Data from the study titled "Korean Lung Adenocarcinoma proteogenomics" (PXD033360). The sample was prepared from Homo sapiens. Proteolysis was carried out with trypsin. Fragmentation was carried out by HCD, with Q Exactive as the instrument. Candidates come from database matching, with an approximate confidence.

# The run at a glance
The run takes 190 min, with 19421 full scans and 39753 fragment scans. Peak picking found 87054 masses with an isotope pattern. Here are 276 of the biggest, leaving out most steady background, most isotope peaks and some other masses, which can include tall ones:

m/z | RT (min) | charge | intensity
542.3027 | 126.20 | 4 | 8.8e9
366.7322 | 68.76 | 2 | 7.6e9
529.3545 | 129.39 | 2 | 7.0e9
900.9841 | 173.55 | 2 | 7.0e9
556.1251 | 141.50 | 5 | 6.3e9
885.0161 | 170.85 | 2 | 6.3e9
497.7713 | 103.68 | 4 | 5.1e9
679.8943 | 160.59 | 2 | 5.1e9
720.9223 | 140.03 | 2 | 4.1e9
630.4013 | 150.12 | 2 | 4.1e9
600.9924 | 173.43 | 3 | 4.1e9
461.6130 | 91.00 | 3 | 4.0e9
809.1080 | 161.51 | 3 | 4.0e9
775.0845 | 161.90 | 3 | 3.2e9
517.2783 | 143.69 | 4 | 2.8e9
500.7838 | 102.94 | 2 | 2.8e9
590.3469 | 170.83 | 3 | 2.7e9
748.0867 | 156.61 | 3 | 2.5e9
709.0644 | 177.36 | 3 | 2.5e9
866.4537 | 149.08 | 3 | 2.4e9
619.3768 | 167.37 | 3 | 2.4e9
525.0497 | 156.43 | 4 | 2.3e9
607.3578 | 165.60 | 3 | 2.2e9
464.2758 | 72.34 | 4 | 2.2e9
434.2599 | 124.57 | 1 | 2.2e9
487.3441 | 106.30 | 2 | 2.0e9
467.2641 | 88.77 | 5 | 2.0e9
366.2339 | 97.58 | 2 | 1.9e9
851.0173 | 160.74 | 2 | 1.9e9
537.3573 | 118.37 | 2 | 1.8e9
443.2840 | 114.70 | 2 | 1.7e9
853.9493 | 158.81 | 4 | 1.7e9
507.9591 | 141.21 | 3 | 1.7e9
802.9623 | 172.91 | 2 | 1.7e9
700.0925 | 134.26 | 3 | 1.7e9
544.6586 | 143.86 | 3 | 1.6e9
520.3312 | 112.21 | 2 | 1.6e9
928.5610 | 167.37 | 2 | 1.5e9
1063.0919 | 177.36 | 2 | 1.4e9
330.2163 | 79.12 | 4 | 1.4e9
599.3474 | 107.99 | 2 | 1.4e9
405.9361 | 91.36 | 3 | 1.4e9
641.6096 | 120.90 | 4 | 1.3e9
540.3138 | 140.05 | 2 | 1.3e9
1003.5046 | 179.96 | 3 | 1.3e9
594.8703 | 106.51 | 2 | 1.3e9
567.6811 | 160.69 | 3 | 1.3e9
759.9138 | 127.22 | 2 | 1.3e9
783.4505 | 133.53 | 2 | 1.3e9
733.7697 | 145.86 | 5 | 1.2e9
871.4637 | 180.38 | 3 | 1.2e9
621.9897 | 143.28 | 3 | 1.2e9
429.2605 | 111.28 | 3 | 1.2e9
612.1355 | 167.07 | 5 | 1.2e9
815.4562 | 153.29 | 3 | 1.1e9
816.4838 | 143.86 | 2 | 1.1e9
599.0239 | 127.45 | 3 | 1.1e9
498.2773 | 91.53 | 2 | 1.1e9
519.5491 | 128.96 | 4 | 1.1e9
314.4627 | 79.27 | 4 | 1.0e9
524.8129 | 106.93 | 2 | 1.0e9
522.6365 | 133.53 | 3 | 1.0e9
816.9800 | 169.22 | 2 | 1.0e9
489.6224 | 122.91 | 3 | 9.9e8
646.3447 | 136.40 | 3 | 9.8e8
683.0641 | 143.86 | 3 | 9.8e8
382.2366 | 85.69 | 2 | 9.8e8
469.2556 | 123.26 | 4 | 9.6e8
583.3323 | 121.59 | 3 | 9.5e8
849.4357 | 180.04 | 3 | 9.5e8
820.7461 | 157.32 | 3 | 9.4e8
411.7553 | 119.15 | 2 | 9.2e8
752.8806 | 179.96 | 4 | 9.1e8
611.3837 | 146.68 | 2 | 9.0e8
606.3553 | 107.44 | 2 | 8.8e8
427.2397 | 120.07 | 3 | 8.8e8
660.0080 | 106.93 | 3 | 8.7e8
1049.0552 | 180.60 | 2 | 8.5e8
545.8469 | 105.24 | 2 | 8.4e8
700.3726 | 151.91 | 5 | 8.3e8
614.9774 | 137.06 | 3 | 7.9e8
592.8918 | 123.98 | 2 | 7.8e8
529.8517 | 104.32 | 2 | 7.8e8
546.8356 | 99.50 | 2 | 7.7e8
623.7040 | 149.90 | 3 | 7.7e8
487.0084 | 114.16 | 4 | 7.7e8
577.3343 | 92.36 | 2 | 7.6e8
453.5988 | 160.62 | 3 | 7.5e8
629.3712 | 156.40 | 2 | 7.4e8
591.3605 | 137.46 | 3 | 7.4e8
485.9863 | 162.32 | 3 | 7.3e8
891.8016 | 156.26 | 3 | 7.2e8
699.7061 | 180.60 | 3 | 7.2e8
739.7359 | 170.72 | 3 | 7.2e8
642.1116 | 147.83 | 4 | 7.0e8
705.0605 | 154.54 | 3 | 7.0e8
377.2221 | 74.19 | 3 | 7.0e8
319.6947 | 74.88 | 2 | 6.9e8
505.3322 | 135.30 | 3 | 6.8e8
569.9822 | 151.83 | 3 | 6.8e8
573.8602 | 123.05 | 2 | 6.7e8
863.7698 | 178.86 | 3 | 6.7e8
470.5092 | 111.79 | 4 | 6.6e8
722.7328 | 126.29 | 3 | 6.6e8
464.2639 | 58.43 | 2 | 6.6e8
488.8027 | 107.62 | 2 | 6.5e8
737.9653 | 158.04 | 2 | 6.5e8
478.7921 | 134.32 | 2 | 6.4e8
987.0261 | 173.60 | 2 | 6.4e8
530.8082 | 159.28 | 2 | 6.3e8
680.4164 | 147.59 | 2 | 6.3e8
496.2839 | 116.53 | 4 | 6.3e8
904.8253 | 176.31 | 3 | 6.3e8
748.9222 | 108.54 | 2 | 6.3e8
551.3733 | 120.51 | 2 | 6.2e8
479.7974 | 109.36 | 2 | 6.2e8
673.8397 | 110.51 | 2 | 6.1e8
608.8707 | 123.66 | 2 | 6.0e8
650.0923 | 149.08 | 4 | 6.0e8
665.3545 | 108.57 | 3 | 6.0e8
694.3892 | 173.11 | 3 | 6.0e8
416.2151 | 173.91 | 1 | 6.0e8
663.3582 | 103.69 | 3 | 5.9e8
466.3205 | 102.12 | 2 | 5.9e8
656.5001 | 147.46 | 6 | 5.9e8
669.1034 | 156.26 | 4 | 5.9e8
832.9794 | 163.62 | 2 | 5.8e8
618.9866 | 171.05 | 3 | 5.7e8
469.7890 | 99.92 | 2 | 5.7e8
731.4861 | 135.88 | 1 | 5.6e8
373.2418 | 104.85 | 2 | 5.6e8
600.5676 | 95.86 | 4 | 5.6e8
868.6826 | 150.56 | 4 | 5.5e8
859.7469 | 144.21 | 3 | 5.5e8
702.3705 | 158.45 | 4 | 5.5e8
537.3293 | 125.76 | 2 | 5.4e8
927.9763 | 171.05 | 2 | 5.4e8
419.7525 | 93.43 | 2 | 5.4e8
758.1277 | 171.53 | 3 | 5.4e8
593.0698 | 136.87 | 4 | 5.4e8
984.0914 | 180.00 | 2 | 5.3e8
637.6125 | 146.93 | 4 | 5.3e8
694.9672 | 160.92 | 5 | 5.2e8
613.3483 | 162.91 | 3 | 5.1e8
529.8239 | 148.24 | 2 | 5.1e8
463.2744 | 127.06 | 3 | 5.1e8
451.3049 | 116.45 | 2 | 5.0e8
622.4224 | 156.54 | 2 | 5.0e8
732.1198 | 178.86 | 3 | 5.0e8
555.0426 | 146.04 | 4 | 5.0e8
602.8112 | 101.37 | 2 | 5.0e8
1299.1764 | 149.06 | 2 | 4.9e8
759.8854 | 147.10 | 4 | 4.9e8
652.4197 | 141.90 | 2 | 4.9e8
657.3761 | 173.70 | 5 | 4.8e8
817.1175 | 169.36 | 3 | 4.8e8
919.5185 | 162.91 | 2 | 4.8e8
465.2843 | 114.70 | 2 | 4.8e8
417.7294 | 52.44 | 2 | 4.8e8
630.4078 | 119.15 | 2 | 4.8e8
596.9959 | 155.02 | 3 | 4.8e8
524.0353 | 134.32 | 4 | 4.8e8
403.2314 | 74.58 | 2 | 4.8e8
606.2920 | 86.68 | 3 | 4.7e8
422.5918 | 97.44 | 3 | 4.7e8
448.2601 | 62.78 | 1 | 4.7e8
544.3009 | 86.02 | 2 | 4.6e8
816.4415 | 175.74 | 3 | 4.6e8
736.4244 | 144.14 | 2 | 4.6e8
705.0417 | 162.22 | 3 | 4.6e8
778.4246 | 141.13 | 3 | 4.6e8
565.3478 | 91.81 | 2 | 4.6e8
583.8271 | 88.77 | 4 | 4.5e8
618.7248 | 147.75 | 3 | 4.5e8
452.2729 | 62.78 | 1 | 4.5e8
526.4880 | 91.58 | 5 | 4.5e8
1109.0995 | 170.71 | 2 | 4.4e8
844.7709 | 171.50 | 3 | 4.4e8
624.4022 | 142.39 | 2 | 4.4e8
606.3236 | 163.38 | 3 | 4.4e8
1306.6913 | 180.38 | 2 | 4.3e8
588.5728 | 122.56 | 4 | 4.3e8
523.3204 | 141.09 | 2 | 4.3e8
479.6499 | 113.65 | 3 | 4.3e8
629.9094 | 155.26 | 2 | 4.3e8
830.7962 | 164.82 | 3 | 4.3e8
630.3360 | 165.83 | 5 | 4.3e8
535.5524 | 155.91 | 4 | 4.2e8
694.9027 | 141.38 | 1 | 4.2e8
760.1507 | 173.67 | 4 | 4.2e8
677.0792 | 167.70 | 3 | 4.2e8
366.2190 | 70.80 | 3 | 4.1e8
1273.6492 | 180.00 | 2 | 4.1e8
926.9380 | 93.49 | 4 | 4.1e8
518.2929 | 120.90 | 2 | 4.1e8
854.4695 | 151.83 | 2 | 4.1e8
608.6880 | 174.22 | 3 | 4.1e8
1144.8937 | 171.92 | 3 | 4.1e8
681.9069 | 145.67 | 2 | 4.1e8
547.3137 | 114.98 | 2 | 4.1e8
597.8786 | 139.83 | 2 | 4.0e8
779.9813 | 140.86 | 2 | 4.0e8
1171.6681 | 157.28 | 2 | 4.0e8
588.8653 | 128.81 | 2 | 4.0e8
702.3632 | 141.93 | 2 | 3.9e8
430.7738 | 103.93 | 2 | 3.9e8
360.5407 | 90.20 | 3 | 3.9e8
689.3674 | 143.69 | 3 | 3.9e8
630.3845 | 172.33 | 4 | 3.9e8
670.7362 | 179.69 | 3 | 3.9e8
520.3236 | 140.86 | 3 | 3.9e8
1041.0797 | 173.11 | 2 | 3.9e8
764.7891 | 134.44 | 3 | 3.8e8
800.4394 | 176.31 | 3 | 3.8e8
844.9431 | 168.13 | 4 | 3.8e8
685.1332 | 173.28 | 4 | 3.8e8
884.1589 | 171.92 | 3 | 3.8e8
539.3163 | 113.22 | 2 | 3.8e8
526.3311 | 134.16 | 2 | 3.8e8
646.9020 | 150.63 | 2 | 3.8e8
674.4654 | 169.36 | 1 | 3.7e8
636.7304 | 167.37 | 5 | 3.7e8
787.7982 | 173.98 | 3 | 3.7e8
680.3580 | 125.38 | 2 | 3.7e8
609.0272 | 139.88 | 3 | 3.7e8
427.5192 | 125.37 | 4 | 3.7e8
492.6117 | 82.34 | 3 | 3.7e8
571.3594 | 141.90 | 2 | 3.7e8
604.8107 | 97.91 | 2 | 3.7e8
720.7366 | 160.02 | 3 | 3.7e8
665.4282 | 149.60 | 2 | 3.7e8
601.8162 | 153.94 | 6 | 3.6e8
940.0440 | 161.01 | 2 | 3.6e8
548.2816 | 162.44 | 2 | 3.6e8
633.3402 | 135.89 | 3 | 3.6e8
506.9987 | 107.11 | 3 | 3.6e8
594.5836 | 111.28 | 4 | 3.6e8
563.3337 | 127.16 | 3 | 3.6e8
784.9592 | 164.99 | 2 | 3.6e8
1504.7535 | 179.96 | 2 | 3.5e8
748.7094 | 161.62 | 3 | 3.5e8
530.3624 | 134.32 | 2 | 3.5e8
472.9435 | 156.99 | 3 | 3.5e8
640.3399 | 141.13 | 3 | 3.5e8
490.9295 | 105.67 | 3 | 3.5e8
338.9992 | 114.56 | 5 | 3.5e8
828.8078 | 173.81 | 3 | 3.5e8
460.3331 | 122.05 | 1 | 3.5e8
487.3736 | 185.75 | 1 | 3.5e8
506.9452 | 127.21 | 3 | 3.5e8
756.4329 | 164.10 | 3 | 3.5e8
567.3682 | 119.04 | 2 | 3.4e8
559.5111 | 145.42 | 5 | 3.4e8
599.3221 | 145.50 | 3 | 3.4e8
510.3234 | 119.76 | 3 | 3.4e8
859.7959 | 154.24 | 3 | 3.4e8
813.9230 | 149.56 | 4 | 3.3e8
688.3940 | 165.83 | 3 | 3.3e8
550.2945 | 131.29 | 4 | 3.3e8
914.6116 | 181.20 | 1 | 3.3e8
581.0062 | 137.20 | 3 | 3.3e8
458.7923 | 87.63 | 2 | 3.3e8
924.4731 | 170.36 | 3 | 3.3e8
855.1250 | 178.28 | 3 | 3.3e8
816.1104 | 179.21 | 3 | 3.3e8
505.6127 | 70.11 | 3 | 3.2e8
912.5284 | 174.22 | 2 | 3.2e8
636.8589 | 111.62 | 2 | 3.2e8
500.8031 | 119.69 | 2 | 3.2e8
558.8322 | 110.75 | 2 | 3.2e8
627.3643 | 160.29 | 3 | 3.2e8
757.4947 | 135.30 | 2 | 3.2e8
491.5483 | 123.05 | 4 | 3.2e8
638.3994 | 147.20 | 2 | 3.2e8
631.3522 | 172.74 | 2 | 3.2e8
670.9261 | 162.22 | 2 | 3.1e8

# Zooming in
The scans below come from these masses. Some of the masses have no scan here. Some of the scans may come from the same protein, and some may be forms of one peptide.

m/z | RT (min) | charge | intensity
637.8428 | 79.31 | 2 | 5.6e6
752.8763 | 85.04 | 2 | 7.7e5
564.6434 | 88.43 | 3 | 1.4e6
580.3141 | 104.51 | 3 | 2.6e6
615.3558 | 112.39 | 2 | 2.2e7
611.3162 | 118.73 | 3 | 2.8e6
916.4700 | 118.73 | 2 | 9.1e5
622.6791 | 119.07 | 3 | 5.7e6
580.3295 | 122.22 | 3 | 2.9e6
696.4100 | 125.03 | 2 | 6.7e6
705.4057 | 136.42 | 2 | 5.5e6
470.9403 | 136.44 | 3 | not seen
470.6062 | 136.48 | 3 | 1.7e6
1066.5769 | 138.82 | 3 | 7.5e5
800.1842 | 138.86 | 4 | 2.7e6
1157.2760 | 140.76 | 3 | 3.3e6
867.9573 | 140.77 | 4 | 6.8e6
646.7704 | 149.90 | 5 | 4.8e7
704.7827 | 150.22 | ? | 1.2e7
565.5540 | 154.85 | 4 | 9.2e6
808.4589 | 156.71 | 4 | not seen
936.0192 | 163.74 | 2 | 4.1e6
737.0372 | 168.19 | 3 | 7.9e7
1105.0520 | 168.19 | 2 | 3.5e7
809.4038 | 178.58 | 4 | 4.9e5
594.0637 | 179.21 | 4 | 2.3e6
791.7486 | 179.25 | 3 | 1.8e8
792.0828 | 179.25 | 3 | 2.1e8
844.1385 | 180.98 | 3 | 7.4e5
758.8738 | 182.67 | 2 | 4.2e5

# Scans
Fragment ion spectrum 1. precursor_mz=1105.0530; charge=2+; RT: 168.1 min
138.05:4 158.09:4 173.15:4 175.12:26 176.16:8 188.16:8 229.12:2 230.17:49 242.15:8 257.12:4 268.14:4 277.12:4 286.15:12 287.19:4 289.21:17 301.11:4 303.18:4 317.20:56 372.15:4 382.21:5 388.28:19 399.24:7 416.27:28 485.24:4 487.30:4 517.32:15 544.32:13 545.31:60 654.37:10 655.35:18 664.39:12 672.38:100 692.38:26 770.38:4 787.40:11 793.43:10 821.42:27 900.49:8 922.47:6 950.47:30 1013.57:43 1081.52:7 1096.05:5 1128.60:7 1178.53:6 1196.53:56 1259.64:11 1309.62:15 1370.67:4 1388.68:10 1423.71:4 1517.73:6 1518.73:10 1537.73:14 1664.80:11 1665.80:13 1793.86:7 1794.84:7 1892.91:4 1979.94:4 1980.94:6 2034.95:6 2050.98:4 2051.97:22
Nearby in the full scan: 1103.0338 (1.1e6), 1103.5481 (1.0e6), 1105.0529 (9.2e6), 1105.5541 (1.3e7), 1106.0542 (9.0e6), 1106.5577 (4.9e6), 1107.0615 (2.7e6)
Call: [+229.1629]-SVEFEEMDILDQGALQR (near certain)
Source protein: UDP-glucose 4-epimerase (GALE, Q14376)
Identified fragments: 158.09 = y1-NH3 | 175.12 = y1 | 229.12 = VE internal | 230.17 = whole tag | 242.15 = LQ internal | 257.12 = QGA internal | 277.12 = EF internal | 286.15 = y2-NH3 | 289.21 = a1 | 301.11 = DQG internal | 303.18 = y2 | 317.20 = b1 | 372.15 = DQGA internal | 388.28 = a2 | 399.24 = y3-NH3 | 416.27 = b2 | 487.30 = y4 | 517.32 = a3 | 544.32 = y5 | 545.31 = b3 | 655.35 = y6-NH3 | 664.39 = a4 | 672.38 = y6 | 692.38 = b4 | 770.38 = y7-NH3 | 787.40 = y7 | 793.43 = a5 | 821.42 = b5 | 900.49 = y8 | 922.47 = a6 | 950.47 = b6 | 1013.57 = y9 | 1081.52 = b7 | 1096.05 = prec-H2O^2 | 1128.60 = y10 | 1178.53 = b8-H2O | 1196.53 = b8 | 1259.64 = y11 | 1309.62 = b9 | 1370.67 = y12-H2O | 1388.68 = y12 | 1517.73 = y13 | 1518.73 = y13 isotope | 1537.73 = b11 | 1664.80 = y14 | 1665.80 = b12 | 1793.86 = b14 | 1892.91 = y16

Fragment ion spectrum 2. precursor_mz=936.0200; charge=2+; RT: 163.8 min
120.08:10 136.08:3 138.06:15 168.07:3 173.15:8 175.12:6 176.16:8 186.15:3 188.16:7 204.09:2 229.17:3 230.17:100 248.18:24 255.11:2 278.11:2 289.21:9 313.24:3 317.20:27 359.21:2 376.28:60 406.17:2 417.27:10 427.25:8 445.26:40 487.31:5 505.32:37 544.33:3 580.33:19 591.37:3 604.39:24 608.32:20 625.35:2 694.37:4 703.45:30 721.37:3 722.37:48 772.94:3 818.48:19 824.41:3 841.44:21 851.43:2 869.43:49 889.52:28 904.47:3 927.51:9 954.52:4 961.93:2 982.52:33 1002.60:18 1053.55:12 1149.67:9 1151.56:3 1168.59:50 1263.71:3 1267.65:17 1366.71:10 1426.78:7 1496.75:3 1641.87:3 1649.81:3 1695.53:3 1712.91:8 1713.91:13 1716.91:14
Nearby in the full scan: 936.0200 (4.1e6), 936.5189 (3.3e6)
Call: [+229.1629]-SQYNFIADVVEK[+229.1629] (near certain)
Source protein: Serine protease HTRA2, mitochondrial (HTRA2, O43464)
Identified fragments: 120.08 = immonium F | 136.08 = immonium Y | 230.17 = whole tag | 278.11 = YN internal | 289.21 = a1 | 317.20 = b1 | 376.28 = y1 | 406.17 = QYN internal | 417.27 = a2 | 427.25 = b2-H2O | 445.26 = b2 | 487.31 = y2-H2O | 505.32 = y2 | 580.33 = a3 | 604.39 = y3 | 608.32 = b3 | 694.37 = a4 | 703.45 = y4 | 722.37 = b4 | 818.48 = y5 | 841.44 = a5 | 851.43 = b5-H2O | 869.43 = b5 | 889.52 = y6 | 927.51 = prec-NH3^2 | 954.52 = a6 | 982.52 = b6 | 1002.60 = y7 | 1053.55 = b7 | 1149.67 = y8 | 1151.56 = b8-NH3 | 1168.59 = b8 | 1263.71 = y9 | 1267.65 = b9 | 1366.71 = b10 | 1426.78 = y10

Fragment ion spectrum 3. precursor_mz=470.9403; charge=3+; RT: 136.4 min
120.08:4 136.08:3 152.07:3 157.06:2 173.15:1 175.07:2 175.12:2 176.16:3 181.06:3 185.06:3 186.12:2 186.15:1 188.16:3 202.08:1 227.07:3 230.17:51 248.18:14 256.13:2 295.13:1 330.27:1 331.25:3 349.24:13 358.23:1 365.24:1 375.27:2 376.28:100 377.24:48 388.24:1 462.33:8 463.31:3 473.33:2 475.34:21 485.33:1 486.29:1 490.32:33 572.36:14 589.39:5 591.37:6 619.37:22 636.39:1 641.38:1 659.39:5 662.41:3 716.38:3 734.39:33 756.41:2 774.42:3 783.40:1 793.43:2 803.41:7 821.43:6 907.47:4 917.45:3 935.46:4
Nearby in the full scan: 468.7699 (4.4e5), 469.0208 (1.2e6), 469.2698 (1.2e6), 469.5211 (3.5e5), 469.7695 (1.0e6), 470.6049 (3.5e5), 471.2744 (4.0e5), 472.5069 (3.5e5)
Call: [+229.1629]-FLEDSNVK[+229.1629] isolated at M+1 (near certain)
Source protein: Calmin (CLMN, Q96JQ2)
Identified fragments: 120.08 = immonium F | 202.08 = SN internal | 230.17 = whole tag | 349.24 = a1 | 376.28 = y1 | 377.24 = b1 | 462.33 = a2 | 475.34 = y2 | 490.32 = b2 | 572.36 = y3-NH3 | 589.39 = y3 | 591.37 = a3 | 619.37 = b3 | 659.39 = y4-NH3 | 716.38 = b4-H2O | 734.39 = b4 | 774.42 = y5-NH3 | 793.43 = a5 | 803.41 = b5-H2O | 821.43 = b5 | 907.47 = a6 | 917.45 = b6-H2O | 935.46 = b6

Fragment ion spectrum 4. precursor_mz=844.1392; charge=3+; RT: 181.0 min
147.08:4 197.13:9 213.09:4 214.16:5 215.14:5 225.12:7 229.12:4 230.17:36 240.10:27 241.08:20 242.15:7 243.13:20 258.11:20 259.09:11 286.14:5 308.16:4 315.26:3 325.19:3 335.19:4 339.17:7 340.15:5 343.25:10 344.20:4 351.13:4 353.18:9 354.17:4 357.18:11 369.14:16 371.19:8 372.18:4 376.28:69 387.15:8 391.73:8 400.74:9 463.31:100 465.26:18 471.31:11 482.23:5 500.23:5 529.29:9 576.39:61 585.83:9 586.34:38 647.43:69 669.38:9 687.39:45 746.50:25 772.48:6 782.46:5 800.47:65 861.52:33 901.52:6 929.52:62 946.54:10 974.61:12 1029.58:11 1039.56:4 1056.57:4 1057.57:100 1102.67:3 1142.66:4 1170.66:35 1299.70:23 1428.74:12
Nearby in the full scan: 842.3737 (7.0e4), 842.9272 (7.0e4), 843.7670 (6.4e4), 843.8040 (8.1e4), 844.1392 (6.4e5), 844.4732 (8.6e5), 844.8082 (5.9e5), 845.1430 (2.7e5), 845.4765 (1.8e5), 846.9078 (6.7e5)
Call: [+229.1629]-LQDTLEQIEEQLDVALSK[+229.1629] (near certain)
Source protein: Syndetin (VPS50, Q96JG6)
Identified fragments: 197.13 = TL-H2O internal | 214.16 = QI-CO internal | 215.14 = TL internal | 225.12 = LE-H2O internal | 229.12 = LD internal | 230.17 = whole tag | 240.10 = EQ-H2O internal | 241.08 = EE-H2O internal | 242.15 = QI internal | 243.13 = LE internal | 258.11 = EQ internal | 259.09 = EE internal | 286.14 = DVA internal | 315.26 = a1 | 343.25 = b1 | 353.18 = LEQ-H2O internal | 354.17 = IEE-H2O internal | 357.18 = QLD internal | 369.14 = EEQ-H2O internal | 371.19 = LEQ internal | 372.18 = IEE internal | 376.28 = y1 | 387.15 = EEQ internal | 463.31 = y2 | 471.31 = b2 | 500.23 = EQIE internal | 576.39 = y3 | 586.34 = b3 | 647.43 = y4 | 669.38 = b4-H2O | 687.39 = b4 | 746.50 = y5 | 772.48 = a5 | 782.46 = b5-H2O | 800.47 = b5 | 861.52 = y6 | 901.52 = a6 | 929.52 = b6 | 974.61 = y7 | 1029.58 = a7 | 1039.56 = b7-H2O | 1057.57 = b7 | 1102.67 = y8 | 1142.66 = a8 | 1170.66 = b8 | 1299.70 = b9 | 1428.74 = b10

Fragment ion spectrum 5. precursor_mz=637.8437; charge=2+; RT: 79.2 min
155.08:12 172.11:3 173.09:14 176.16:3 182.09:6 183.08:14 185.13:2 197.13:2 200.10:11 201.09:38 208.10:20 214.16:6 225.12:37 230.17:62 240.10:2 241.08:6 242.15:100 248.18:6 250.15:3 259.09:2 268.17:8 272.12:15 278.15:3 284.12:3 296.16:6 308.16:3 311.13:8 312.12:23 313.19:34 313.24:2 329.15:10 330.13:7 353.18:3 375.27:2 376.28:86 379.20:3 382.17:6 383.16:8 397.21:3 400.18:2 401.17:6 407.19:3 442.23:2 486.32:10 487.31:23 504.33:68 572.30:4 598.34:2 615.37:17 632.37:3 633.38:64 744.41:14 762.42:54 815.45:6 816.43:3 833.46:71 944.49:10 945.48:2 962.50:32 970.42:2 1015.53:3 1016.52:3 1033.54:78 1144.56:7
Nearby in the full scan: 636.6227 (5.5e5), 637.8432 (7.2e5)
Call: LQAEAEEQK[+229.1629] (near certain)
Source protein: LIM domain only protein 7 (LMO7, Q8WWI1)
Identified fragments: 172.11 = QA-CO internal | 173.09 = AE-CO internal | 183.08 = AE-H2O internal | 200.10 = QA internal | 201.09 = AE internal | 214.16 = a2 | 225.12 = b2-NH3 | 230.17 = whole tag | 241.08 = EE-H2O internal | 242.15 = b2 | 259.09 = EE internal | 272.12 = AEA internal | 296.16 = b3-NH3 | 311.13 = QAE-H2O internal | 312.12 = EAE-H2O internal | 313.19 = b3 | 329.15 = QAE internal | 330.13 = EAE internal | 376.28 = y1 | 400.18 = QAEA internal | 401.17 = AEAE internal | 442.23 = b4 | 486.32 = y2-H2O | 487.31 = y2-NH3 | 504.33 = y2 | 572.30 = y8-H2O^2 | 615.37 = y3-H2O | 633.38 = y3 | 744.41 = y4-H2O | 762.42 = y4 | 815.45 = y5-H2O | 816.43 = y5-NH3 | 833.46 = y5 | 944.49 = y6-H2O | 945.48 = y6-NH3 | 962.50 = y6 | 1015.53 = y7-H2O | 1016.52 = y7-NH3 | 1033.54 = y7 | 1144.56 = y8-NH3

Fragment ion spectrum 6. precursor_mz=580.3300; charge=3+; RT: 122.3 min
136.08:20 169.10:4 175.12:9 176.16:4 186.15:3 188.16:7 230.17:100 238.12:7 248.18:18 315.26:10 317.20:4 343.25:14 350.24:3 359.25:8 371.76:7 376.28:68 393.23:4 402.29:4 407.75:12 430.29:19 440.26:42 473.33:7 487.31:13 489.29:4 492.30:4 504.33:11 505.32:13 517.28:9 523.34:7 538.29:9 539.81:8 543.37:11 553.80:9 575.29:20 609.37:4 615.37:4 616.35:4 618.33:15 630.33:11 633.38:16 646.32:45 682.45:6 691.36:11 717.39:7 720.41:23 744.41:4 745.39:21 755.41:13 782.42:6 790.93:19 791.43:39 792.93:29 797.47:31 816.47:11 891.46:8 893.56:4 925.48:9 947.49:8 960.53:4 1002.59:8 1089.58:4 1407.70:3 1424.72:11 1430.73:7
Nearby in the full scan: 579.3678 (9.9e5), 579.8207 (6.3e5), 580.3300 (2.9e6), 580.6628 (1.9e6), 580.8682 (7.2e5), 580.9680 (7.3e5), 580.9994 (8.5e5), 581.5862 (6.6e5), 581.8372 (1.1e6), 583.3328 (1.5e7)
Call: [+229.1629]-SLLRDYEQEK[+229.1629] (near certain)
Source protein: GRIP and coiled-coil domain-containing protein 2 (GCC2, Q8IWJ2)
Identified fragments: 136.08 = immonium Y | 230.17 = whole tag | 317.20 = b1 | 350.24 = b4^2 | 359.25 = y1-NH3 | 376.28 = y1 | 402.29 = a2 | 407.75 = b5^2 | 430.29 = b2 | 487.31 = y2-H2O | 489.29 = b6^2 | 505.32 = y2 | 543.37 = b3 | 553.80 = b7^2 | 615.37 = y3-H2O | 616.35 = y3-NH3 | 633.38 = y3 | 682.45 = b4-NH3 | 744.41 = y4-H2O | 745.39 = y4-NH3 | 797.47 = b5-NH3 | 925.48 = y5 | 960.53 = b6-NH3 | 1089.58 = b7-NH3

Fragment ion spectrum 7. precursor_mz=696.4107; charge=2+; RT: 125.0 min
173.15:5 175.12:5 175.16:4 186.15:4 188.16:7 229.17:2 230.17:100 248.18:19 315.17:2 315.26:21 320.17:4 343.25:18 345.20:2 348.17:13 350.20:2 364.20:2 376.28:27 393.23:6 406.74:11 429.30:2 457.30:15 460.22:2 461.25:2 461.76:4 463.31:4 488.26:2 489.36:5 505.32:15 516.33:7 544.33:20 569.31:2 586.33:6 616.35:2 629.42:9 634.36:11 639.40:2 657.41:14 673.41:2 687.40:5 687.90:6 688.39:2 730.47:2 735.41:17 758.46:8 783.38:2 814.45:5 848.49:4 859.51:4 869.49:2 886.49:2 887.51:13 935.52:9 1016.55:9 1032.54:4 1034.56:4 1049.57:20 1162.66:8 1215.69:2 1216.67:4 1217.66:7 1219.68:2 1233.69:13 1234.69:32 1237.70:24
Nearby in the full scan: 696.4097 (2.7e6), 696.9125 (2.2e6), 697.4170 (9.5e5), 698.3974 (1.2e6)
Call: [+229.1629]-INSLTEEK[+229.1629] (near certain)
Source protein: GRIP and coiled-coil domain-containing protein 2 (GCC2, Q8IWJ2)
Identified fragments: 230.17 = whole tag | 315.17 = NSL internal | 315.26 = a1 | 343.25 = b1 | 376.28 = y1 | 429.30 = a2 | 457.30 = b2 | 505.32 = y2 | 516.33 = a3 | 544.33 = b3 | 616.35 = y3-H2O | 629.42 = a4 | 634.36 = y3 | 639.40 = b4-H2O | 657.41 = b4 | 687.40 = prec-H2O^2 | 687.90 = prec-NH3^2 | 735.41 = y4 | 758.46 = b5 | 848.49 = y5 | 859.51 = a6 | 869.49 = b6-H2O | 887.51 = b6 | 935.52 = y6 | 1016.55 = b7 | 1032.54 = y7-NH3 | 1049.57 = y7

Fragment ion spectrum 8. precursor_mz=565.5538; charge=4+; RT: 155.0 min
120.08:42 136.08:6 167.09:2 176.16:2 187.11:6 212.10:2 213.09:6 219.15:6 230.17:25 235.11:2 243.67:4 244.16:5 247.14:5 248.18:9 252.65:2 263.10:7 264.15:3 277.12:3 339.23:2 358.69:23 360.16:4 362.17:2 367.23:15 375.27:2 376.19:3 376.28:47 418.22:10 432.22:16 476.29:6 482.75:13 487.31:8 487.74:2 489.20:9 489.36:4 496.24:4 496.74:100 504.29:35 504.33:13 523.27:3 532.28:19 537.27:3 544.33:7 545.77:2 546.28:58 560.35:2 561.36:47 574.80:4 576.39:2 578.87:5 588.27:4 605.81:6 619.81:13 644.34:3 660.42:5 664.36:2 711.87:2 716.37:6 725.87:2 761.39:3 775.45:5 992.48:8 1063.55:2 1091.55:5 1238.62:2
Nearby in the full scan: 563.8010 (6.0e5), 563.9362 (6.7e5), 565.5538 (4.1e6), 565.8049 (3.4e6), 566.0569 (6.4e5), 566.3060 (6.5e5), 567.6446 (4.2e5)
Call: [+229.1629]-HHPDFEVFVFDVGQK[+229.1629] (near certain)
Source protein: Di-N-acetylchitobiase (CTBS, Q01459)
Identified fragments: 120.08 = immonium F | 213.09 = PD internal | 219.15 = VF-CO internal | 230.17 = whole tag | 235.11 = DF-CO internal | 244.16 = y2-NH3^2 | 247.14 = VF internal | 252.65 = b2^2 | 263.10 = DF internal | 277.12 = FE internal | 339.23 = a1 | 358.69 = b4^2 | 360.16 = PDF internal | 362.17 = VFD internal | 367.23 = b1 | 376.19 = FEV internal | 376.28 = y1 | 432.22 = b5^2 | 476.29 = a2 | 487.31 = y2-NH3 | 487.74 = b6-H2O^2 | 489.20 = PDFE internal | 496.74 = b6^2 | 504.29 = b2 | 504.33 = y2 | 537.27 = b7-H2O^2 | 544.33 = y3-NH3 | 546.28 = b7^2 | 561.36 = y3 | 588.27 = PDFEV internal | 619.81 = b8^2 | 660.42 = y4 | 716.37 = b4 | 775.45 = y5 | 992.48 = b6 | 1063.55 = a7 | 1091.55 = b7 | 1238.62 = b8

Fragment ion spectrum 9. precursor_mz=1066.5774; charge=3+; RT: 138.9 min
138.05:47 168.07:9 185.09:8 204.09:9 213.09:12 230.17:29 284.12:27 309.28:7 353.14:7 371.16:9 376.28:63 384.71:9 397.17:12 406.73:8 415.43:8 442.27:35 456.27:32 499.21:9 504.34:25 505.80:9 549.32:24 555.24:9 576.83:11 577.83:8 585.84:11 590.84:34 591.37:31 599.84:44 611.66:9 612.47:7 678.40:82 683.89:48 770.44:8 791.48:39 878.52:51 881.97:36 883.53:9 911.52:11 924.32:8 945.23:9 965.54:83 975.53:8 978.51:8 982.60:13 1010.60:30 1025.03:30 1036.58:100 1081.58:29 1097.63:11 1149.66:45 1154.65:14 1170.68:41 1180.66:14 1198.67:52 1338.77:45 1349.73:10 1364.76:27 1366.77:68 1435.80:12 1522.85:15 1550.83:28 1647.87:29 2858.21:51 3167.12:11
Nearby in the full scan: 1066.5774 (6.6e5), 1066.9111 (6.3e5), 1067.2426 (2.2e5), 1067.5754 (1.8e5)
Call: [+229.1629]-RTPNNVVSTPAPSPDASQLASSLSSQK[+229.1629] (near certain)
Source protein: LIM domain only protein 7 (LMO7, Q8WWI1)
Identified fragments: 185.09 = PS internal | 213.09 = PD internal | 230.17 = whole tag | 284.12 = PDA internal | 371.16 = SPDA internal | 376.28 = y1 | 397.17 = PSPD internal | 406.73 = b5^2 | 456.27 = b6^2 | 499.21 = PDASQ internal | 504.34 = y2 | 505.80 = b7^2 | 549.32 = b8^2 | 555.24 = PSPDAS internal | 590.84 = b9-H2O^2 | 591.37 = y3 | 599.84 = b9^2 | 678.40 = y4 | 683.89 = b11^2 | 791.48 = y5 | 878.52 = y6 | 881.97 = b15^2 | 883.53 = a6 | 911.52 = b6 | 965.54 = y7 | 982.60 = a7 | 1010.60 = b7 | 1025.03 = b18^2 | 1036.58 = y8 | 1081.58 = b19^2 | 1097.63 = b8 | 1149.66 = y9 | 1170.68 = a9 | 1180.66 = b9-H2O | 1198.67 = b9 | 1338.77 = a11 | 1349.73 = b11-NH3 | 1364.76 = y11 | 1366.77 = b11 | 1435.80 = y12 | 1522.85 = a13 | 1550.83 = b13 | 1647.87 = y14

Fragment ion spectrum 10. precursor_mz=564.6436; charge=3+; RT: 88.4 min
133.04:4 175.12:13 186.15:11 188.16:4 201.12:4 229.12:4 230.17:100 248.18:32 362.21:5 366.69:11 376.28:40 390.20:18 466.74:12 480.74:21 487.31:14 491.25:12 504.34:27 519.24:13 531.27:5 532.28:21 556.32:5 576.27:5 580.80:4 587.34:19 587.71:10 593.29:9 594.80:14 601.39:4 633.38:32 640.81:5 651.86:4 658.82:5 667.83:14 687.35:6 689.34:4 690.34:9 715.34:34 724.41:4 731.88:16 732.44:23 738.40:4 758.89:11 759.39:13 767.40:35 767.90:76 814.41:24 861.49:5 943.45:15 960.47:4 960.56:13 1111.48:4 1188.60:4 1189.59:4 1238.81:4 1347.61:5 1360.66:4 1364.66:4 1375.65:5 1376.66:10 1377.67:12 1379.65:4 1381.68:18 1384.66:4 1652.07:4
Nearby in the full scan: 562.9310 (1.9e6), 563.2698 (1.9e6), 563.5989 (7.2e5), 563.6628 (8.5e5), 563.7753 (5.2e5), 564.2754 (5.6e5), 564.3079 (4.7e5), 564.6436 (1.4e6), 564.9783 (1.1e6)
Call: [+229.1629]-C[+57.0215]EGRVEVEQK[+229.1629] (near certain)
Source protein: CD5 antigen-like (CD5L, O43866)
Identified fragments: 133.04 = immonium C(cam) | 201.12 = VE-CO internal | 229.12 = VE internal | 230.17 = whole tag | 362.21 = a1 | 366.69 = b4^2 | 376.28 = y1 | 390.20 = b1 | 480.74 = b6^2 | 487.31 = y2-NH3 | 491.25 = a2 | 504.34 = y2 | 519.24 = b2 | 576.27 = b3 | 587.34 = y8^2 | 594.80 = b8^2 | 633.38 = y3 | 651.86 = y9^2 | 658.82 = b9^2 | 715.34 = b4-NH3 | 732.44 = y4 | 814.41 = b5-NH3 | 861.49 = y5 | 943.45 = b6-NH3 | 960.47 = b6 | 960.56 = y6 | 1188.60 = b8

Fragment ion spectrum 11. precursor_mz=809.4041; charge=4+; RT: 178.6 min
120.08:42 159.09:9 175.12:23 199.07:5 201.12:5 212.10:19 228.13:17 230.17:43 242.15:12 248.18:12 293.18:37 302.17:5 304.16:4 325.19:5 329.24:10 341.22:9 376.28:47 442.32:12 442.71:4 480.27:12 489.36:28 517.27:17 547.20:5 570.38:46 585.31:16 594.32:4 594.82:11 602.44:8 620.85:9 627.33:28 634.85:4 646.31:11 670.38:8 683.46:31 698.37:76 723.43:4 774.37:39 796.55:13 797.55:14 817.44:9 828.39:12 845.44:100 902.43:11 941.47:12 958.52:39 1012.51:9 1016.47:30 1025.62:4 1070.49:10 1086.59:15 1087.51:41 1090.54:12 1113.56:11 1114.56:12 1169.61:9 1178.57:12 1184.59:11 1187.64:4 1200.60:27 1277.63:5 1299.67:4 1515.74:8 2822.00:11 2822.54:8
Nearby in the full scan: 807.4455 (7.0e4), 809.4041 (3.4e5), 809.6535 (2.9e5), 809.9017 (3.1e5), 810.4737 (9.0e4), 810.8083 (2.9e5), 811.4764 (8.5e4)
Call: [+229.1629]-SYFAFLQTVTGSGMSEVIANQGAENVER (near certain)
Source protein: Exportin-T (XPOT, O43592)
Identified fragments: 120.08 = immonium F | 175.12 = y1 | 201.12 = TV internal | 230.17 = whole tag | 242.15 = LQ internal | 302.17 = TVT internal | 304.16 = y2 | 442.71 = y8-H2O^2 | 480.27 = b2 | 517.27 = y4 | 627.33 = b3 | 646.31 = y5 | 670.38 = a4 | 698.37 = b4 | 774.37 = y7 | 817.44 = a5 | 845.44 = b5 | 902.43 = y8 | 958.52 = b6 | 1016.47 = y9 | 1070.49 = y10-NH3 | 1086.59 = b7 | 1087.51 = y10 | 1169.61 = b8-H2O | 1187.64 = b8 | 1200.60 = y11 | 1299.67 = y12 | 1515.74 = y14

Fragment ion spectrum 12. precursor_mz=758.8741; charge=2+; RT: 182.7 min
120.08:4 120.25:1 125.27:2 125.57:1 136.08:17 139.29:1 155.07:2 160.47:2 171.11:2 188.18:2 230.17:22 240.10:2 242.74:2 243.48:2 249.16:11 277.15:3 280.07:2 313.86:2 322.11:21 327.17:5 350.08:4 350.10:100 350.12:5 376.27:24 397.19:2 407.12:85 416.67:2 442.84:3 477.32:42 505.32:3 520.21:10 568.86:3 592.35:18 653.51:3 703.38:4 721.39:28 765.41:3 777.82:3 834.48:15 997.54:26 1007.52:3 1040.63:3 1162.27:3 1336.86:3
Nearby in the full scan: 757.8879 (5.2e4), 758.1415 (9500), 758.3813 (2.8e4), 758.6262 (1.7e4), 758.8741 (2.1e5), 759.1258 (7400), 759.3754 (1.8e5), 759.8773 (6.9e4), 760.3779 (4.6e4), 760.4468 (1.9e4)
Call: unknown

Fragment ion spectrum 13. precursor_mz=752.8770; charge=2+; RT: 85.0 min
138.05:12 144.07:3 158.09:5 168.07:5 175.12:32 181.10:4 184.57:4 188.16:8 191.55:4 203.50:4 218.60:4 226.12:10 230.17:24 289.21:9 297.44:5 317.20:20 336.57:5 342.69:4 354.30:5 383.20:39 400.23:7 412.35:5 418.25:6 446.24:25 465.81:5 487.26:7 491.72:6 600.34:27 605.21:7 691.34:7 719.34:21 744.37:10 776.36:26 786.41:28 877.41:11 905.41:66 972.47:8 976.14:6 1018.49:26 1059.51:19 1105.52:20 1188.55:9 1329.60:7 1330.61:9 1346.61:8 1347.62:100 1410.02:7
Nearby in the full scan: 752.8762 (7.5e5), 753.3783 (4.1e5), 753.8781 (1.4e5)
Call: [+229.1629]-SESGEGEISPQR (near certain)
Source protein: LIM domain only protein 7 (LMO7, Q8WWI1)
Identified fragments: 158.09 = y1-NH3 | 175.12 = y1 | 226.12 = PQ internal | 230.17 = whole tag | 289.21 = a1 | 317.20 = b1 | 383.20 = y3-NH3 | 400.23 = y3 | 418.25 = a2 | 446.24 = b2 | 487.26 = y4 | 600.34 = y5 | 691.34 = a5 | 719.34 = b5 | 776.36 = b6 | 786.41 = y7 | 877.41 = a7 | 905.41 = b7 | 972.47 = y9 | 1018.49 = b8 | 1059.51 = y10 | 1105.52 = b9 | 1188.55 = y11

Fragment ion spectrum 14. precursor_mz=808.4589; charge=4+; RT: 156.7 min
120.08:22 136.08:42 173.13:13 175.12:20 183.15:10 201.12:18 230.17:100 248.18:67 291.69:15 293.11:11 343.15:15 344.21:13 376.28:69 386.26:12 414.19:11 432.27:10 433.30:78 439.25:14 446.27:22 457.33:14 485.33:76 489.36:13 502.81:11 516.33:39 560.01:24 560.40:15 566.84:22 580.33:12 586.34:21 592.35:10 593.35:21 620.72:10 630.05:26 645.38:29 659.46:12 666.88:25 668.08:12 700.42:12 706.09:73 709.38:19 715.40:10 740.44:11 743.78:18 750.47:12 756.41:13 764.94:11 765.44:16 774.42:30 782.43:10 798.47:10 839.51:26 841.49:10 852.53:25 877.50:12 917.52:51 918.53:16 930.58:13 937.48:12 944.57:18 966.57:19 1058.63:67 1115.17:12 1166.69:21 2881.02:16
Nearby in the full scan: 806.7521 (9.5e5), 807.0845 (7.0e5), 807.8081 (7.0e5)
Call: [+229.1629]-RIQTYLQSTK[+229.1629]PIIDLYEEM[+15.9949]GK[+229.1629] isolated at M+1 (near certain)
Source protein: UMP-CMP kinase (CMPK1, P30085)
Identified fragments: 136.08 = immonium Y | 230.17 = whole tag | 376.28 = y1 | 433.30 = y2 | 439.25 = PIID internal | 446.27 = b5^2 | 502.81 = b6^2 | 516.33 = y3-CH4SO | 560.01 = b10^3 | 566.84 = b7^2 | 580.33 = y3 | 592.35 = b11^3 | 630.05 = b12^3 | 645.38 = y4-CH4SO | 706.09 = b14^3 | 709.38 = y4 | 715.40 = PIIDLY internal | 743.78 = b15^3 | 774.42 = y5-CH4SO | 839.51 = b10^2 | 937.48 = y6-CH4SO | 944.57 = b12^2 | 1058.63 = b14^2 | 1115.17 = b15^2

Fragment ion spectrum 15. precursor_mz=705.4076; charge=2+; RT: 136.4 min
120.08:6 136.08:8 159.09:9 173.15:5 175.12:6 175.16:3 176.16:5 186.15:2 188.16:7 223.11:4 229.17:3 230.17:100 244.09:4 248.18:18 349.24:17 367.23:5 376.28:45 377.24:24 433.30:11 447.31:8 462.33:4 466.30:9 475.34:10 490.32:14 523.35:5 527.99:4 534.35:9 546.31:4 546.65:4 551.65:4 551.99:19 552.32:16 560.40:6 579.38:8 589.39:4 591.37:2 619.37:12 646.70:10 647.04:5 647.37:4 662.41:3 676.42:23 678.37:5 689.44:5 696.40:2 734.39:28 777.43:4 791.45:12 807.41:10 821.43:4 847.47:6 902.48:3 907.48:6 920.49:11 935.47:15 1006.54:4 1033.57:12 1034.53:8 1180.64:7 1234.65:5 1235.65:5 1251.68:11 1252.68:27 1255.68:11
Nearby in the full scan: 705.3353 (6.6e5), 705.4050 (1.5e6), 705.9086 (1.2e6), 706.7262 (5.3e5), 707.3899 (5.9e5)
Call: [+229.1629]-FLEDSNVK[+229.1629] (near certain)
Source protein: Calmin (CLMN, Q96JQ2)
Identified fragments: 120.08 = immonium F | 230.17 = whole tag | 349.24 = a1 | 376.28 = y1 | 377.24 = b1 | 462.33 = a2 | 475.34 = y2 | 490.32 = b2 | 589.39 = y3 | 591.37 = a3 | 619.37 = b3 | 676.42 = y4 | 696.40 = prec-H2O^2 | 734.39 = b4 | 791.45 = y5 | 821.43 = b5 | 902.48 = y6-H2O | 907.48 = a6 | 920.49 = y6 | 935.47 = b6 | 1006.54 = a7 | 1033.57 = y7 | 1034.53 = b7

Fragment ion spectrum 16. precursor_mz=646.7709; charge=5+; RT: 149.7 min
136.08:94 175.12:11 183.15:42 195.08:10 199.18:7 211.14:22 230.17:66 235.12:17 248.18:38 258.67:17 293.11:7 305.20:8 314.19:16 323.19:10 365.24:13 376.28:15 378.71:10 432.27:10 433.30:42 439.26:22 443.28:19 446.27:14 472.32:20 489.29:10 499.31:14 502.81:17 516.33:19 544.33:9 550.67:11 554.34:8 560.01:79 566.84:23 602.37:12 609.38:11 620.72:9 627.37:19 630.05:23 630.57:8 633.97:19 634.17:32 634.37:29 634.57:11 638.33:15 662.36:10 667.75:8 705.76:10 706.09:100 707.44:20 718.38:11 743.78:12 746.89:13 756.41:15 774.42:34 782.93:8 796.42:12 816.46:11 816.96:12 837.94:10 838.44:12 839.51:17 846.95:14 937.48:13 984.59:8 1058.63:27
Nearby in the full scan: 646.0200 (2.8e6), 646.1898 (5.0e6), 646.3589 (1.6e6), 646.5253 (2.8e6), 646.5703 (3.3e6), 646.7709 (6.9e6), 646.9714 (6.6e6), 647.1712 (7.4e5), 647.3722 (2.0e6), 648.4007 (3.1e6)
Call: [+229.1629]-RIQTYLQSTK[+229.1629]PIIDLYEEM[+15.9949]GK[+229.1629] (very likely)
Source protein: UMP-CMP kinase (CMPK1, P30085)
Identified fragments: 136.08 = immonium Y | 230.17 = whole tag | 376.28 = y1 | 433.30 = y2 | 439.26 = PIID internal | 446.27 = b5^2 | 502.81 = b6^2 | 516.33 = y3-CH4SO | 560.01 = b10^3 | 566.84 = b7^2 | 630.05 = b12^3 | 633.97 = prec-CH4SO^5 | 634.17 = prec-CH4SO^5 isotope | 634.37 = prec-CH4SO^5 2nd isotope | 634.57 = prec-CH4SO^5 3rd isotope | 667.75 = b13^3 | 706.09 = b14^3 | 743.78 = b15^3 | 774.42 = y5-CH4SO | 839.51 = b10^2 | 937.48 = y6-CH4SO | 1058.63 = b14^2

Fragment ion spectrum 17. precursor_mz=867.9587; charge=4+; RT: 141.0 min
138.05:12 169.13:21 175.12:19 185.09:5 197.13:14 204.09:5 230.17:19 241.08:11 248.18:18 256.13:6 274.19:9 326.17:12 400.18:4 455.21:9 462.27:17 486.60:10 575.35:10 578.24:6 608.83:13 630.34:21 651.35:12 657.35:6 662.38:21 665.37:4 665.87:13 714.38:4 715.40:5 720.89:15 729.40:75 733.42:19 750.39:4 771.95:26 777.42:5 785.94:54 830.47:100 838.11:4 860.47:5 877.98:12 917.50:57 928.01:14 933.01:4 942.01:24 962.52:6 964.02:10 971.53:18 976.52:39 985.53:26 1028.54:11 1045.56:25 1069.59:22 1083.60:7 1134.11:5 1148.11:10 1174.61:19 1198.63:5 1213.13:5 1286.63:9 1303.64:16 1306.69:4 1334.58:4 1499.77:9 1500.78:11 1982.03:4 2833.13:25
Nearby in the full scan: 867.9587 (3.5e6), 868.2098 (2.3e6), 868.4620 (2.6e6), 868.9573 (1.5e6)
Call: [+229.1629]-REDRVTTEIQLPSQSPVEEQSPASLSSLR (near certain)
Source protein: LIM domain only protein 7 (LMO7, Q8WWI1)
Identified fragments: 169.13 = PV-CO internal | 175.12 = y1 | 185.09 = PS internal | 197.13 = PV internal | 230.17 = whole tag | 256.13 = SPA internal | 326.17 = PVE internal | 400.18 = PSQS internal | 455.21 = PVEE internal | 462.27 = y4 | 486.60 = b10^3 | 575.35 = y5 | 608.83 = b8^2 | 630.34 = b3 | 657.35 = b15^3 | 662.38 = y6 | 665.37 = b9^2 | 715.40 = y7-H2O | 720.89 = b10-NH3^2 | 729.40 = b10^2 | 733.42 = y7 | 750.39 = y14^2 | 777.42 = b11-NH3^2 | 785.94 = b11^2 | 830.47 = y8 | 877.98 = b13^2 | 917.50 = y9 | 933.01 = b14-H2O^2 | 942.01 = b14^2 | 976.52 = b15-H2O^2 | 985.53 = b15^2 | 1045.56 = y10 | 1069.59 = b7-H2O | 1083.60 = b17^2 | 1148.11 = b18^2 | 1174.61 = y11 | 1198.63 = b8-H2O | 1286.63 = y12-NH3 | 1303.64 = y12 | 1499.77 = y14 | 1500.78 = y14 isotope

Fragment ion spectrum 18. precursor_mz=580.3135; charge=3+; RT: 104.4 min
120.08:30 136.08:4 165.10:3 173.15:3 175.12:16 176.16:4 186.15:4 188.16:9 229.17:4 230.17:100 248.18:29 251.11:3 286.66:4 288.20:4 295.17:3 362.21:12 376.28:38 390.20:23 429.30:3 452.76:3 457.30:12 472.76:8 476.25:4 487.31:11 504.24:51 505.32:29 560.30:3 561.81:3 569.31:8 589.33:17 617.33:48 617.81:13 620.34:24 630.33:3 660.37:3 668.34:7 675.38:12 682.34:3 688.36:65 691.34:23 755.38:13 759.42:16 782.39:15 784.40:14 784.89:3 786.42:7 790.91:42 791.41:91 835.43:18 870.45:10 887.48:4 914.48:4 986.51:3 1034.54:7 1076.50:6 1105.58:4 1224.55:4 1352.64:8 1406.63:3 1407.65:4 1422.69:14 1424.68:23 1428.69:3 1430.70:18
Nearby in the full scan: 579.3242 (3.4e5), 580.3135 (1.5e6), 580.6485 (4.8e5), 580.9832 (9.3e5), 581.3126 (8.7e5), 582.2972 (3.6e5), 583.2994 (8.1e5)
Call: [+229.1629]-C[+57.0215]NLAFQRDEK[+229.1629] (near certain)
Source protein: GRIP and coiled-coil domain-containing protein 2 (GCC2, Q8IWJ2)
Identified fragments: 120.08 = immonium F | 230.17 = whole tag | 362.21 = a1 | 376.28 = y1 | 390.20 = b1 | 452.76 = y5^2 | 476.25 = a2 | 487.31 = y2-H2O | 504.24 = b2 | 505.32 = y2 | 560.30 = b7^2 | 561.81 = y7^2 | 589.33 = a3 | 617.33 = b3 | 617.81 = b8^2 | 620.34 = y3 | 660.37 = a4 | 675.38 = y9^2 | 682.34 = b9^2 | 688.36 = b4 | 759.42 = y4-NH3 | 835.43 = b5 | 887.48 = y5-NH3 | 1034.54 = y6-NH3 | 1105.58 = y7-NH3

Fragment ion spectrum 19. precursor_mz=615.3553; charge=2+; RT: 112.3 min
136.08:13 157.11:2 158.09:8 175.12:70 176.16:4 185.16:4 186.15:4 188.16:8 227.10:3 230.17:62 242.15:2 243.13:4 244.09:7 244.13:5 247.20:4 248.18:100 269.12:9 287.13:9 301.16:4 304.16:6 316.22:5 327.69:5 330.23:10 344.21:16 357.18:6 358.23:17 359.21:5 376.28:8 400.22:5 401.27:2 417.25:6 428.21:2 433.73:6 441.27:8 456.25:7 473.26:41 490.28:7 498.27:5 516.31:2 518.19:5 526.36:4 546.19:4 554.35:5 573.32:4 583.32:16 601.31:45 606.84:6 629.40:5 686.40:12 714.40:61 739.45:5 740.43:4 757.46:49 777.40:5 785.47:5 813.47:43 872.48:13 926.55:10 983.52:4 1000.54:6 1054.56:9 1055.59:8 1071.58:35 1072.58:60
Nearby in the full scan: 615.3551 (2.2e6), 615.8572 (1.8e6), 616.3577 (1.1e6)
Call: [+229.1629]-QDQLVIER (near certain)
Source protein: LIM domain only protein 7 (LMO7, Q8WWI1)
Identified fragments: 157.11 = y1-H2O | 158.09 = y1-NH3 | 175.12 = y1 | 230.17 = whole tag | 242.15 = QL internal | 243.13 = IE internal | 244.09 = DQ internal | 287.13 = y2-NH3 | 304.16 = y2 | 330.23 = a1 | 357.18 = DQL internal | 358.23 = b1 | 400.22 = y3-NH3 | 417.25 = y3 | 456.25 = DQLV internal | 473.26 = b2 | 516.31 = y4 | 573.32 = a3 | 601.31 = b3 | 606.84 = prec-NH3^2 | 629.40 = y5 | 686.40 = a4 | 714.40 = b4 | 739.45 = y6-H2O | 740.43 = y6-NH3 | 757.46 = y6 | 785.47 = a5 | 813.47 = b5 | 872.48 = y7 | 926.55 = b6 | 1055.59 = b7

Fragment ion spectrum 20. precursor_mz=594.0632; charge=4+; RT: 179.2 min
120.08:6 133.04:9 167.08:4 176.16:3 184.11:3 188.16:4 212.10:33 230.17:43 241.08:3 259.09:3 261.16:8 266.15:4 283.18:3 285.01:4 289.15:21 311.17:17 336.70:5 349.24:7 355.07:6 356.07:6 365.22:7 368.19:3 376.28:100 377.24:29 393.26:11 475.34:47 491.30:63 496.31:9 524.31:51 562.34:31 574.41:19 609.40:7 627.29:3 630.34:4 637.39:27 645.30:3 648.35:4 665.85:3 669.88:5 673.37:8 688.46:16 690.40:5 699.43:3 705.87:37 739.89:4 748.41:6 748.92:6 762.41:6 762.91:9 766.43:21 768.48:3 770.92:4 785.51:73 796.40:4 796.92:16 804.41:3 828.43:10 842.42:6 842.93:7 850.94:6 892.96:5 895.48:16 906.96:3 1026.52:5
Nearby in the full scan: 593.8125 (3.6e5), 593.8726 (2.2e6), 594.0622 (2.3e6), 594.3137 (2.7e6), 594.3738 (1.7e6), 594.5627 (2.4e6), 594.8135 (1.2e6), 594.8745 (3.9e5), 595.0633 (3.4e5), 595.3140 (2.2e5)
Call: [+229.1629]-FFIEEMIRDLC[+57.0215]QADK[+229.1629] (near certain)
Source protein: UDP-glucose 4-epimerase (GALE, Q14376)
Identified fragments: 120.08 = immonium F | 133.04 = immonium C(cam) | 230.17 = whole tag | 241.08 = EE-H2O internal | 259.09 = EE internal | 261.16 = FI internal | 336.70 = y4-H2O^2 | 349.24 = a1 | 376.28 = y1 | 377.24 = b1 | 491.30 = y2 | 496.31 = a2 | 524.31 = b2 | 562.34 = y3 | 609.40 = a3 | 637.39 = b3 | 648.35 = b8^2 | 665.85 = y9-NH3^2 | 673.37 = y4-NH3 | 690.40 = y4 | 705.87 = b9^2 | 739.89 = y10^2 | 762.41 = b10^2 | 762.91 = b10^2 isotope | 766.43 = b4 | 804.41 = y11^2 | 842.42 = b11^2 | 842.93 = b11^2 isotope | 895.48 = b5 | 1026.52 = b6

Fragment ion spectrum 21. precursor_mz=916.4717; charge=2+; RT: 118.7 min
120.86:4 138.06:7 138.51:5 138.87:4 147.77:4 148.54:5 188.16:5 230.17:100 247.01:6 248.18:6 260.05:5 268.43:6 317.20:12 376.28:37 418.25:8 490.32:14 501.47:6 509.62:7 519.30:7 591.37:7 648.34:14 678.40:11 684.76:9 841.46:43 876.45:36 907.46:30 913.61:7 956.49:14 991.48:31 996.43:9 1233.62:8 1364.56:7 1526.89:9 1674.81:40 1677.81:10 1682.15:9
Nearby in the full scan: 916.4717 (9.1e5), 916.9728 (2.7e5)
Call: [+229.1629]-STTELDDYSTNK[+229.1629] (near certain)
Source protein: LIM domain only protein 7 (LMO7, Q8WWI1)
Identified fragments: 230.17 = whole tag | 317.20 = b1 | 376.28 = y1 | 418.25 = b2 | 490.32 = y2 | 519.30 = b3 | 591.37 = y3 | 648.34 = b4 | 678.40 = y4 | 841.46 = y5 | 876.45 = b6 | 907.46 = prec-H2O^2 | 956.49 = y6 | 991.48 = b7

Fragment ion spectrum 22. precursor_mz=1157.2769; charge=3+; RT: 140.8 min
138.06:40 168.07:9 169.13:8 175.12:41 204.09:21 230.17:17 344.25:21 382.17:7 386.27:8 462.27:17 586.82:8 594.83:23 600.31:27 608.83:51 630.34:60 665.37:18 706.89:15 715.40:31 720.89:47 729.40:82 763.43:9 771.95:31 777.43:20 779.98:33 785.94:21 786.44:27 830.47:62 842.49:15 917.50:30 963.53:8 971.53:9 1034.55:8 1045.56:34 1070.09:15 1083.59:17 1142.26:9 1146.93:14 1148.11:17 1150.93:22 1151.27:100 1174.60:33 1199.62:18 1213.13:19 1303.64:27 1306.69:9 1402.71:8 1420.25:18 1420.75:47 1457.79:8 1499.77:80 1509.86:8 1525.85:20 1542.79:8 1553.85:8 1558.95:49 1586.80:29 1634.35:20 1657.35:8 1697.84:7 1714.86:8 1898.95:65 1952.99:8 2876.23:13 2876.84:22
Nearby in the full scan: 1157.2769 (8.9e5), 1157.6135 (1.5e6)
Call: [+229.1629]-REDRVTTEIQLPSQSPVEEQSPASLSSLR isolated at M+1 (near certain)
Source protein: LIM domain only protein 7 (LMO7, Q8WWI1)
Identified fragments: 175.12 = y1 | 230.17 = whole tag | 386.27 = b1 | 462.27 = y4 | 600.31 = b8-NH3^2 | 608.83 = b8^2 | 630.34 = b3 | 665.37 = b9^2 | 720.89 = b10-NH3^2 | 729.40 = b10^2 | 777.43 = b11-NH3^2 | 785.94 = b11^2 | 786.44 = b4 | 830.47 = y8 | 917.50 = y9 | 1045.56 = y10 | 1083.59 = b17^2 | 1148.11 = b18^2 | 1150.93 = prec-H2O^3 | 1151.27 = prec-NH3^3 | 1174.60 = y11 | 1199.62 = b8-NH3 | 1303.64 = y12 | 1402.71 = y13 | 1420.25 = y26^2 | 1420.75 = y26^2 isotope | 1457.79 = b10 | 1499.77 = y14 | 1553.85 = b11-NH3 | 1586.80 = y15 | 1697.84 = y16-NH3 | 1714.86 = y16 | 1898.95 = y18

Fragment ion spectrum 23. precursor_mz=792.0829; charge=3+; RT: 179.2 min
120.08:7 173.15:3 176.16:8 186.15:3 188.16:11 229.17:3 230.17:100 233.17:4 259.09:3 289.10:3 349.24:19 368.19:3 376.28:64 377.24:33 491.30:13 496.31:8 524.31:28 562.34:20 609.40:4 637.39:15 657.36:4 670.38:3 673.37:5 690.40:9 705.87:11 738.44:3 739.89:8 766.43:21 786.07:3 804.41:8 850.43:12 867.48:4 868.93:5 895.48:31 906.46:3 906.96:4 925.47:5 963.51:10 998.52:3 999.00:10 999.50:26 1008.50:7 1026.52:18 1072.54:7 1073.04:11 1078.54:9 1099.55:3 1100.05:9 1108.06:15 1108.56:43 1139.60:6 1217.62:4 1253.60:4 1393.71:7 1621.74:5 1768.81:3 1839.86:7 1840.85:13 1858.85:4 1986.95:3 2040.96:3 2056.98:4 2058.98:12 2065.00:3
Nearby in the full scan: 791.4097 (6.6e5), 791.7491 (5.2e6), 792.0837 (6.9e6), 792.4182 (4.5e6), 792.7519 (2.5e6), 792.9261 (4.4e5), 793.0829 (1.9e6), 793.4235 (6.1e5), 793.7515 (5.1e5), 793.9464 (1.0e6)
Call: [+229.1629]-FFIEEMIRDLC[+57.0215]QADK[+229.1629] isolated at M+1 (near certain)
Source protein: UDP-glucose 4-epimerase (GALE, Q14376)
Identified fragments: 120.08 = immonium F | 230.17 = whole tag | 259.09 = EE internal | 289.10 = C[+57.0215]Q internal | 349.24 = a1 | 376.28 = y1 | 377.24 = b1 | 491.30 = y2 | 496.31 = a2 | 524.31 = b2 | 562.34 = y3 | 609.40 = a3 | 637.39 = b3 | 673.37 = y4-NH3 | 690.40 = y4 | 705.87 = b9^2 | 738.44 = a4 | 739.89 = y10^2 | 766.43 = b4 | 786.07 = prec-NH3^3 | 804.41 = y11^2 | 850.43 = y5 | 867.48 = a5 | 868.93 = y12^2 | 895.48 = b5 | 906.46 = b12^2 | 906.96 = b12^2 isotope | 925.47 = y13^2 | 963.51 = y6 | 998.52 = a6 | 999.00 = y14^2 | 999.50 = b14^2 | 1026.52 = b6 | 1078.54 = y7 | 1139.60 = b7 | 1217.62 = y8-NH3 | 1393.71 = b9-NH3

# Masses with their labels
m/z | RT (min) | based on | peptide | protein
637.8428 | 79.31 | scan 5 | LQAEAEEQK[+229.1629] | LMO7
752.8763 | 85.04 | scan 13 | [+229.1629]-SESGEGEISPQR | LMO7
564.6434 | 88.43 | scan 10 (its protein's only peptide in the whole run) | [+229.1629]-C[+57.0215]EGRVEVEQK[+229.1629] | CD5L (rests on one peptide)
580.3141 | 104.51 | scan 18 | [+229.1629]-C[+57.0215]NLAFQRDEK[+229.1629] | GCC2
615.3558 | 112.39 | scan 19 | [+229.1629]-QDQLVIER | LMO7
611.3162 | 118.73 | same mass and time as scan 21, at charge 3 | [+229.1629]-STTELDDYSTNK[+229.1629] | LMO7
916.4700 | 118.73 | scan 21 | [+229.1629]-STTELDDYSTNK[+229.1629] | LMO7
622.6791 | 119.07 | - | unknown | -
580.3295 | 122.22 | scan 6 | [+229.1629]-SLLRDYEQEK[+229.1629] | GCC2
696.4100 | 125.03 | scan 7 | [+229.1629]-INSLTEEK[+229.1629] | GCC2
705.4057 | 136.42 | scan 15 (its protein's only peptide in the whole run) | [+229.1629]-FLEDSNVK[+229.1629] | CLMN (rests on one peptide)
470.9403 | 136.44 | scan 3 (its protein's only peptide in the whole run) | [+229.1629]-FLEDSNVK[+229.1629] isolated at M+1 | CLMN (rests on one peptide)
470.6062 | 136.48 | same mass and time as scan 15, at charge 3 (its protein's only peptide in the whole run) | [+229.1629]-FLEDSNVK[+229.1629] | CLMN (rests on one peptide)
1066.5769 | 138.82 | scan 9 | [+229.1629]-RTPNNVVSTPAPSPDASQLASSLSSQK[+229.1629] | LMO7
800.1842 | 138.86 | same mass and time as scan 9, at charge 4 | [+229.1629]-RTPNNVVSTPAPSPDASQLASSLSSQK[+229.1629] | LMO7
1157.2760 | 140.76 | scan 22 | [+229.1629]-REDRVTTEIQLPSQSPVEEQSPASLSSLR isolated at M+1 | LMO7
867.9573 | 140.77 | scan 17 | [+229.1629]-REDRVTTEIQLPSQSPVEEQSPASLSSLR | LMO7
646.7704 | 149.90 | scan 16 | [+229.1629]-RIQTYLQSTK[+229.1629]PIIDLYEEM[+15.9949]GK[+229.1629] | CMPK1
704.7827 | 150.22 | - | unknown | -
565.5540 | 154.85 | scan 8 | [+229.1629]-HHPDFEVFVFDVGQK[+229.1629] | CTBS
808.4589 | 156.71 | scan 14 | [+229.1629]-RIQTYLQSTK[+229.1629]PIIDLYEEM[+15.9949]GK[+229.1629] isolated at M+1 | CMPK1
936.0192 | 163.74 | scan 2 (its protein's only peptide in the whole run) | [+229.1629]-SQYNFIADVVEK[+229.1629] | HTRA2 (rests on one peptide)
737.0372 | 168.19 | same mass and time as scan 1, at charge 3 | [+229.1629]-SVEFEEMDILDQGALQR | GALE
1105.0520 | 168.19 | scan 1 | [+229.1629]-SVEFEEMDILDQGALQR | GALE
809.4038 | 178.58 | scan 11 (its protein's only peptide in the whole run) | [+229.1629]-SYFAFLQTVTGSGMSEVIANQGAENVER | XPOT (rests on one peptide)
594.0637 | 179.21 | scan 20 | [+229.1629]-FFIEEMIRDLC[+57.0215]QADK[+229.1629] | GALE
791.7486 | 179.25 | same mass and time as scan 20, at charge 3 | [+229.1629]-FFIEEMIRDLC[+57.0215]QADK[+229.1629] | GALE
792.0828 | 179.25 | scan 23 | [+229.1629]-FFIEEMIRDLC[+57.0215]QADK[+229.1629] isolated at M+1 | GALE
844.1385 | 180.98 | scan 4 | [+229.1629]-LQDTLEQIEEQLDVALSK[+229.1629] | VPS50
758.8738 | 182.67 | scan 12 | unknown | -

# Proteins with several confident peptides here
- Scans 1, 20 and 23: 2 peptides of UDP-glucose 4-epimerase (GALE, Q14376). These scans cover residues 59-75 and 162-176 of its 348 residues.
- Scans 5, 9, 13, 17, 19, 21 and 22: 6 peptides of LIM domain only protein 7 (LMO7, Q8WWI1). These scans cover residues 853-881, 948-974, 1018-1029, 1339-1346, 1363-1371 and 1423-1434 of its 1683 residues.
- Scans 6, 7 and 18: 3 peptides of GRIP and coiled-coil domain-containing protein 2 (GCC2, Q8IWJ2). These scans cover residues 589-596, 798-807 and 831-840 of its 1684 residues.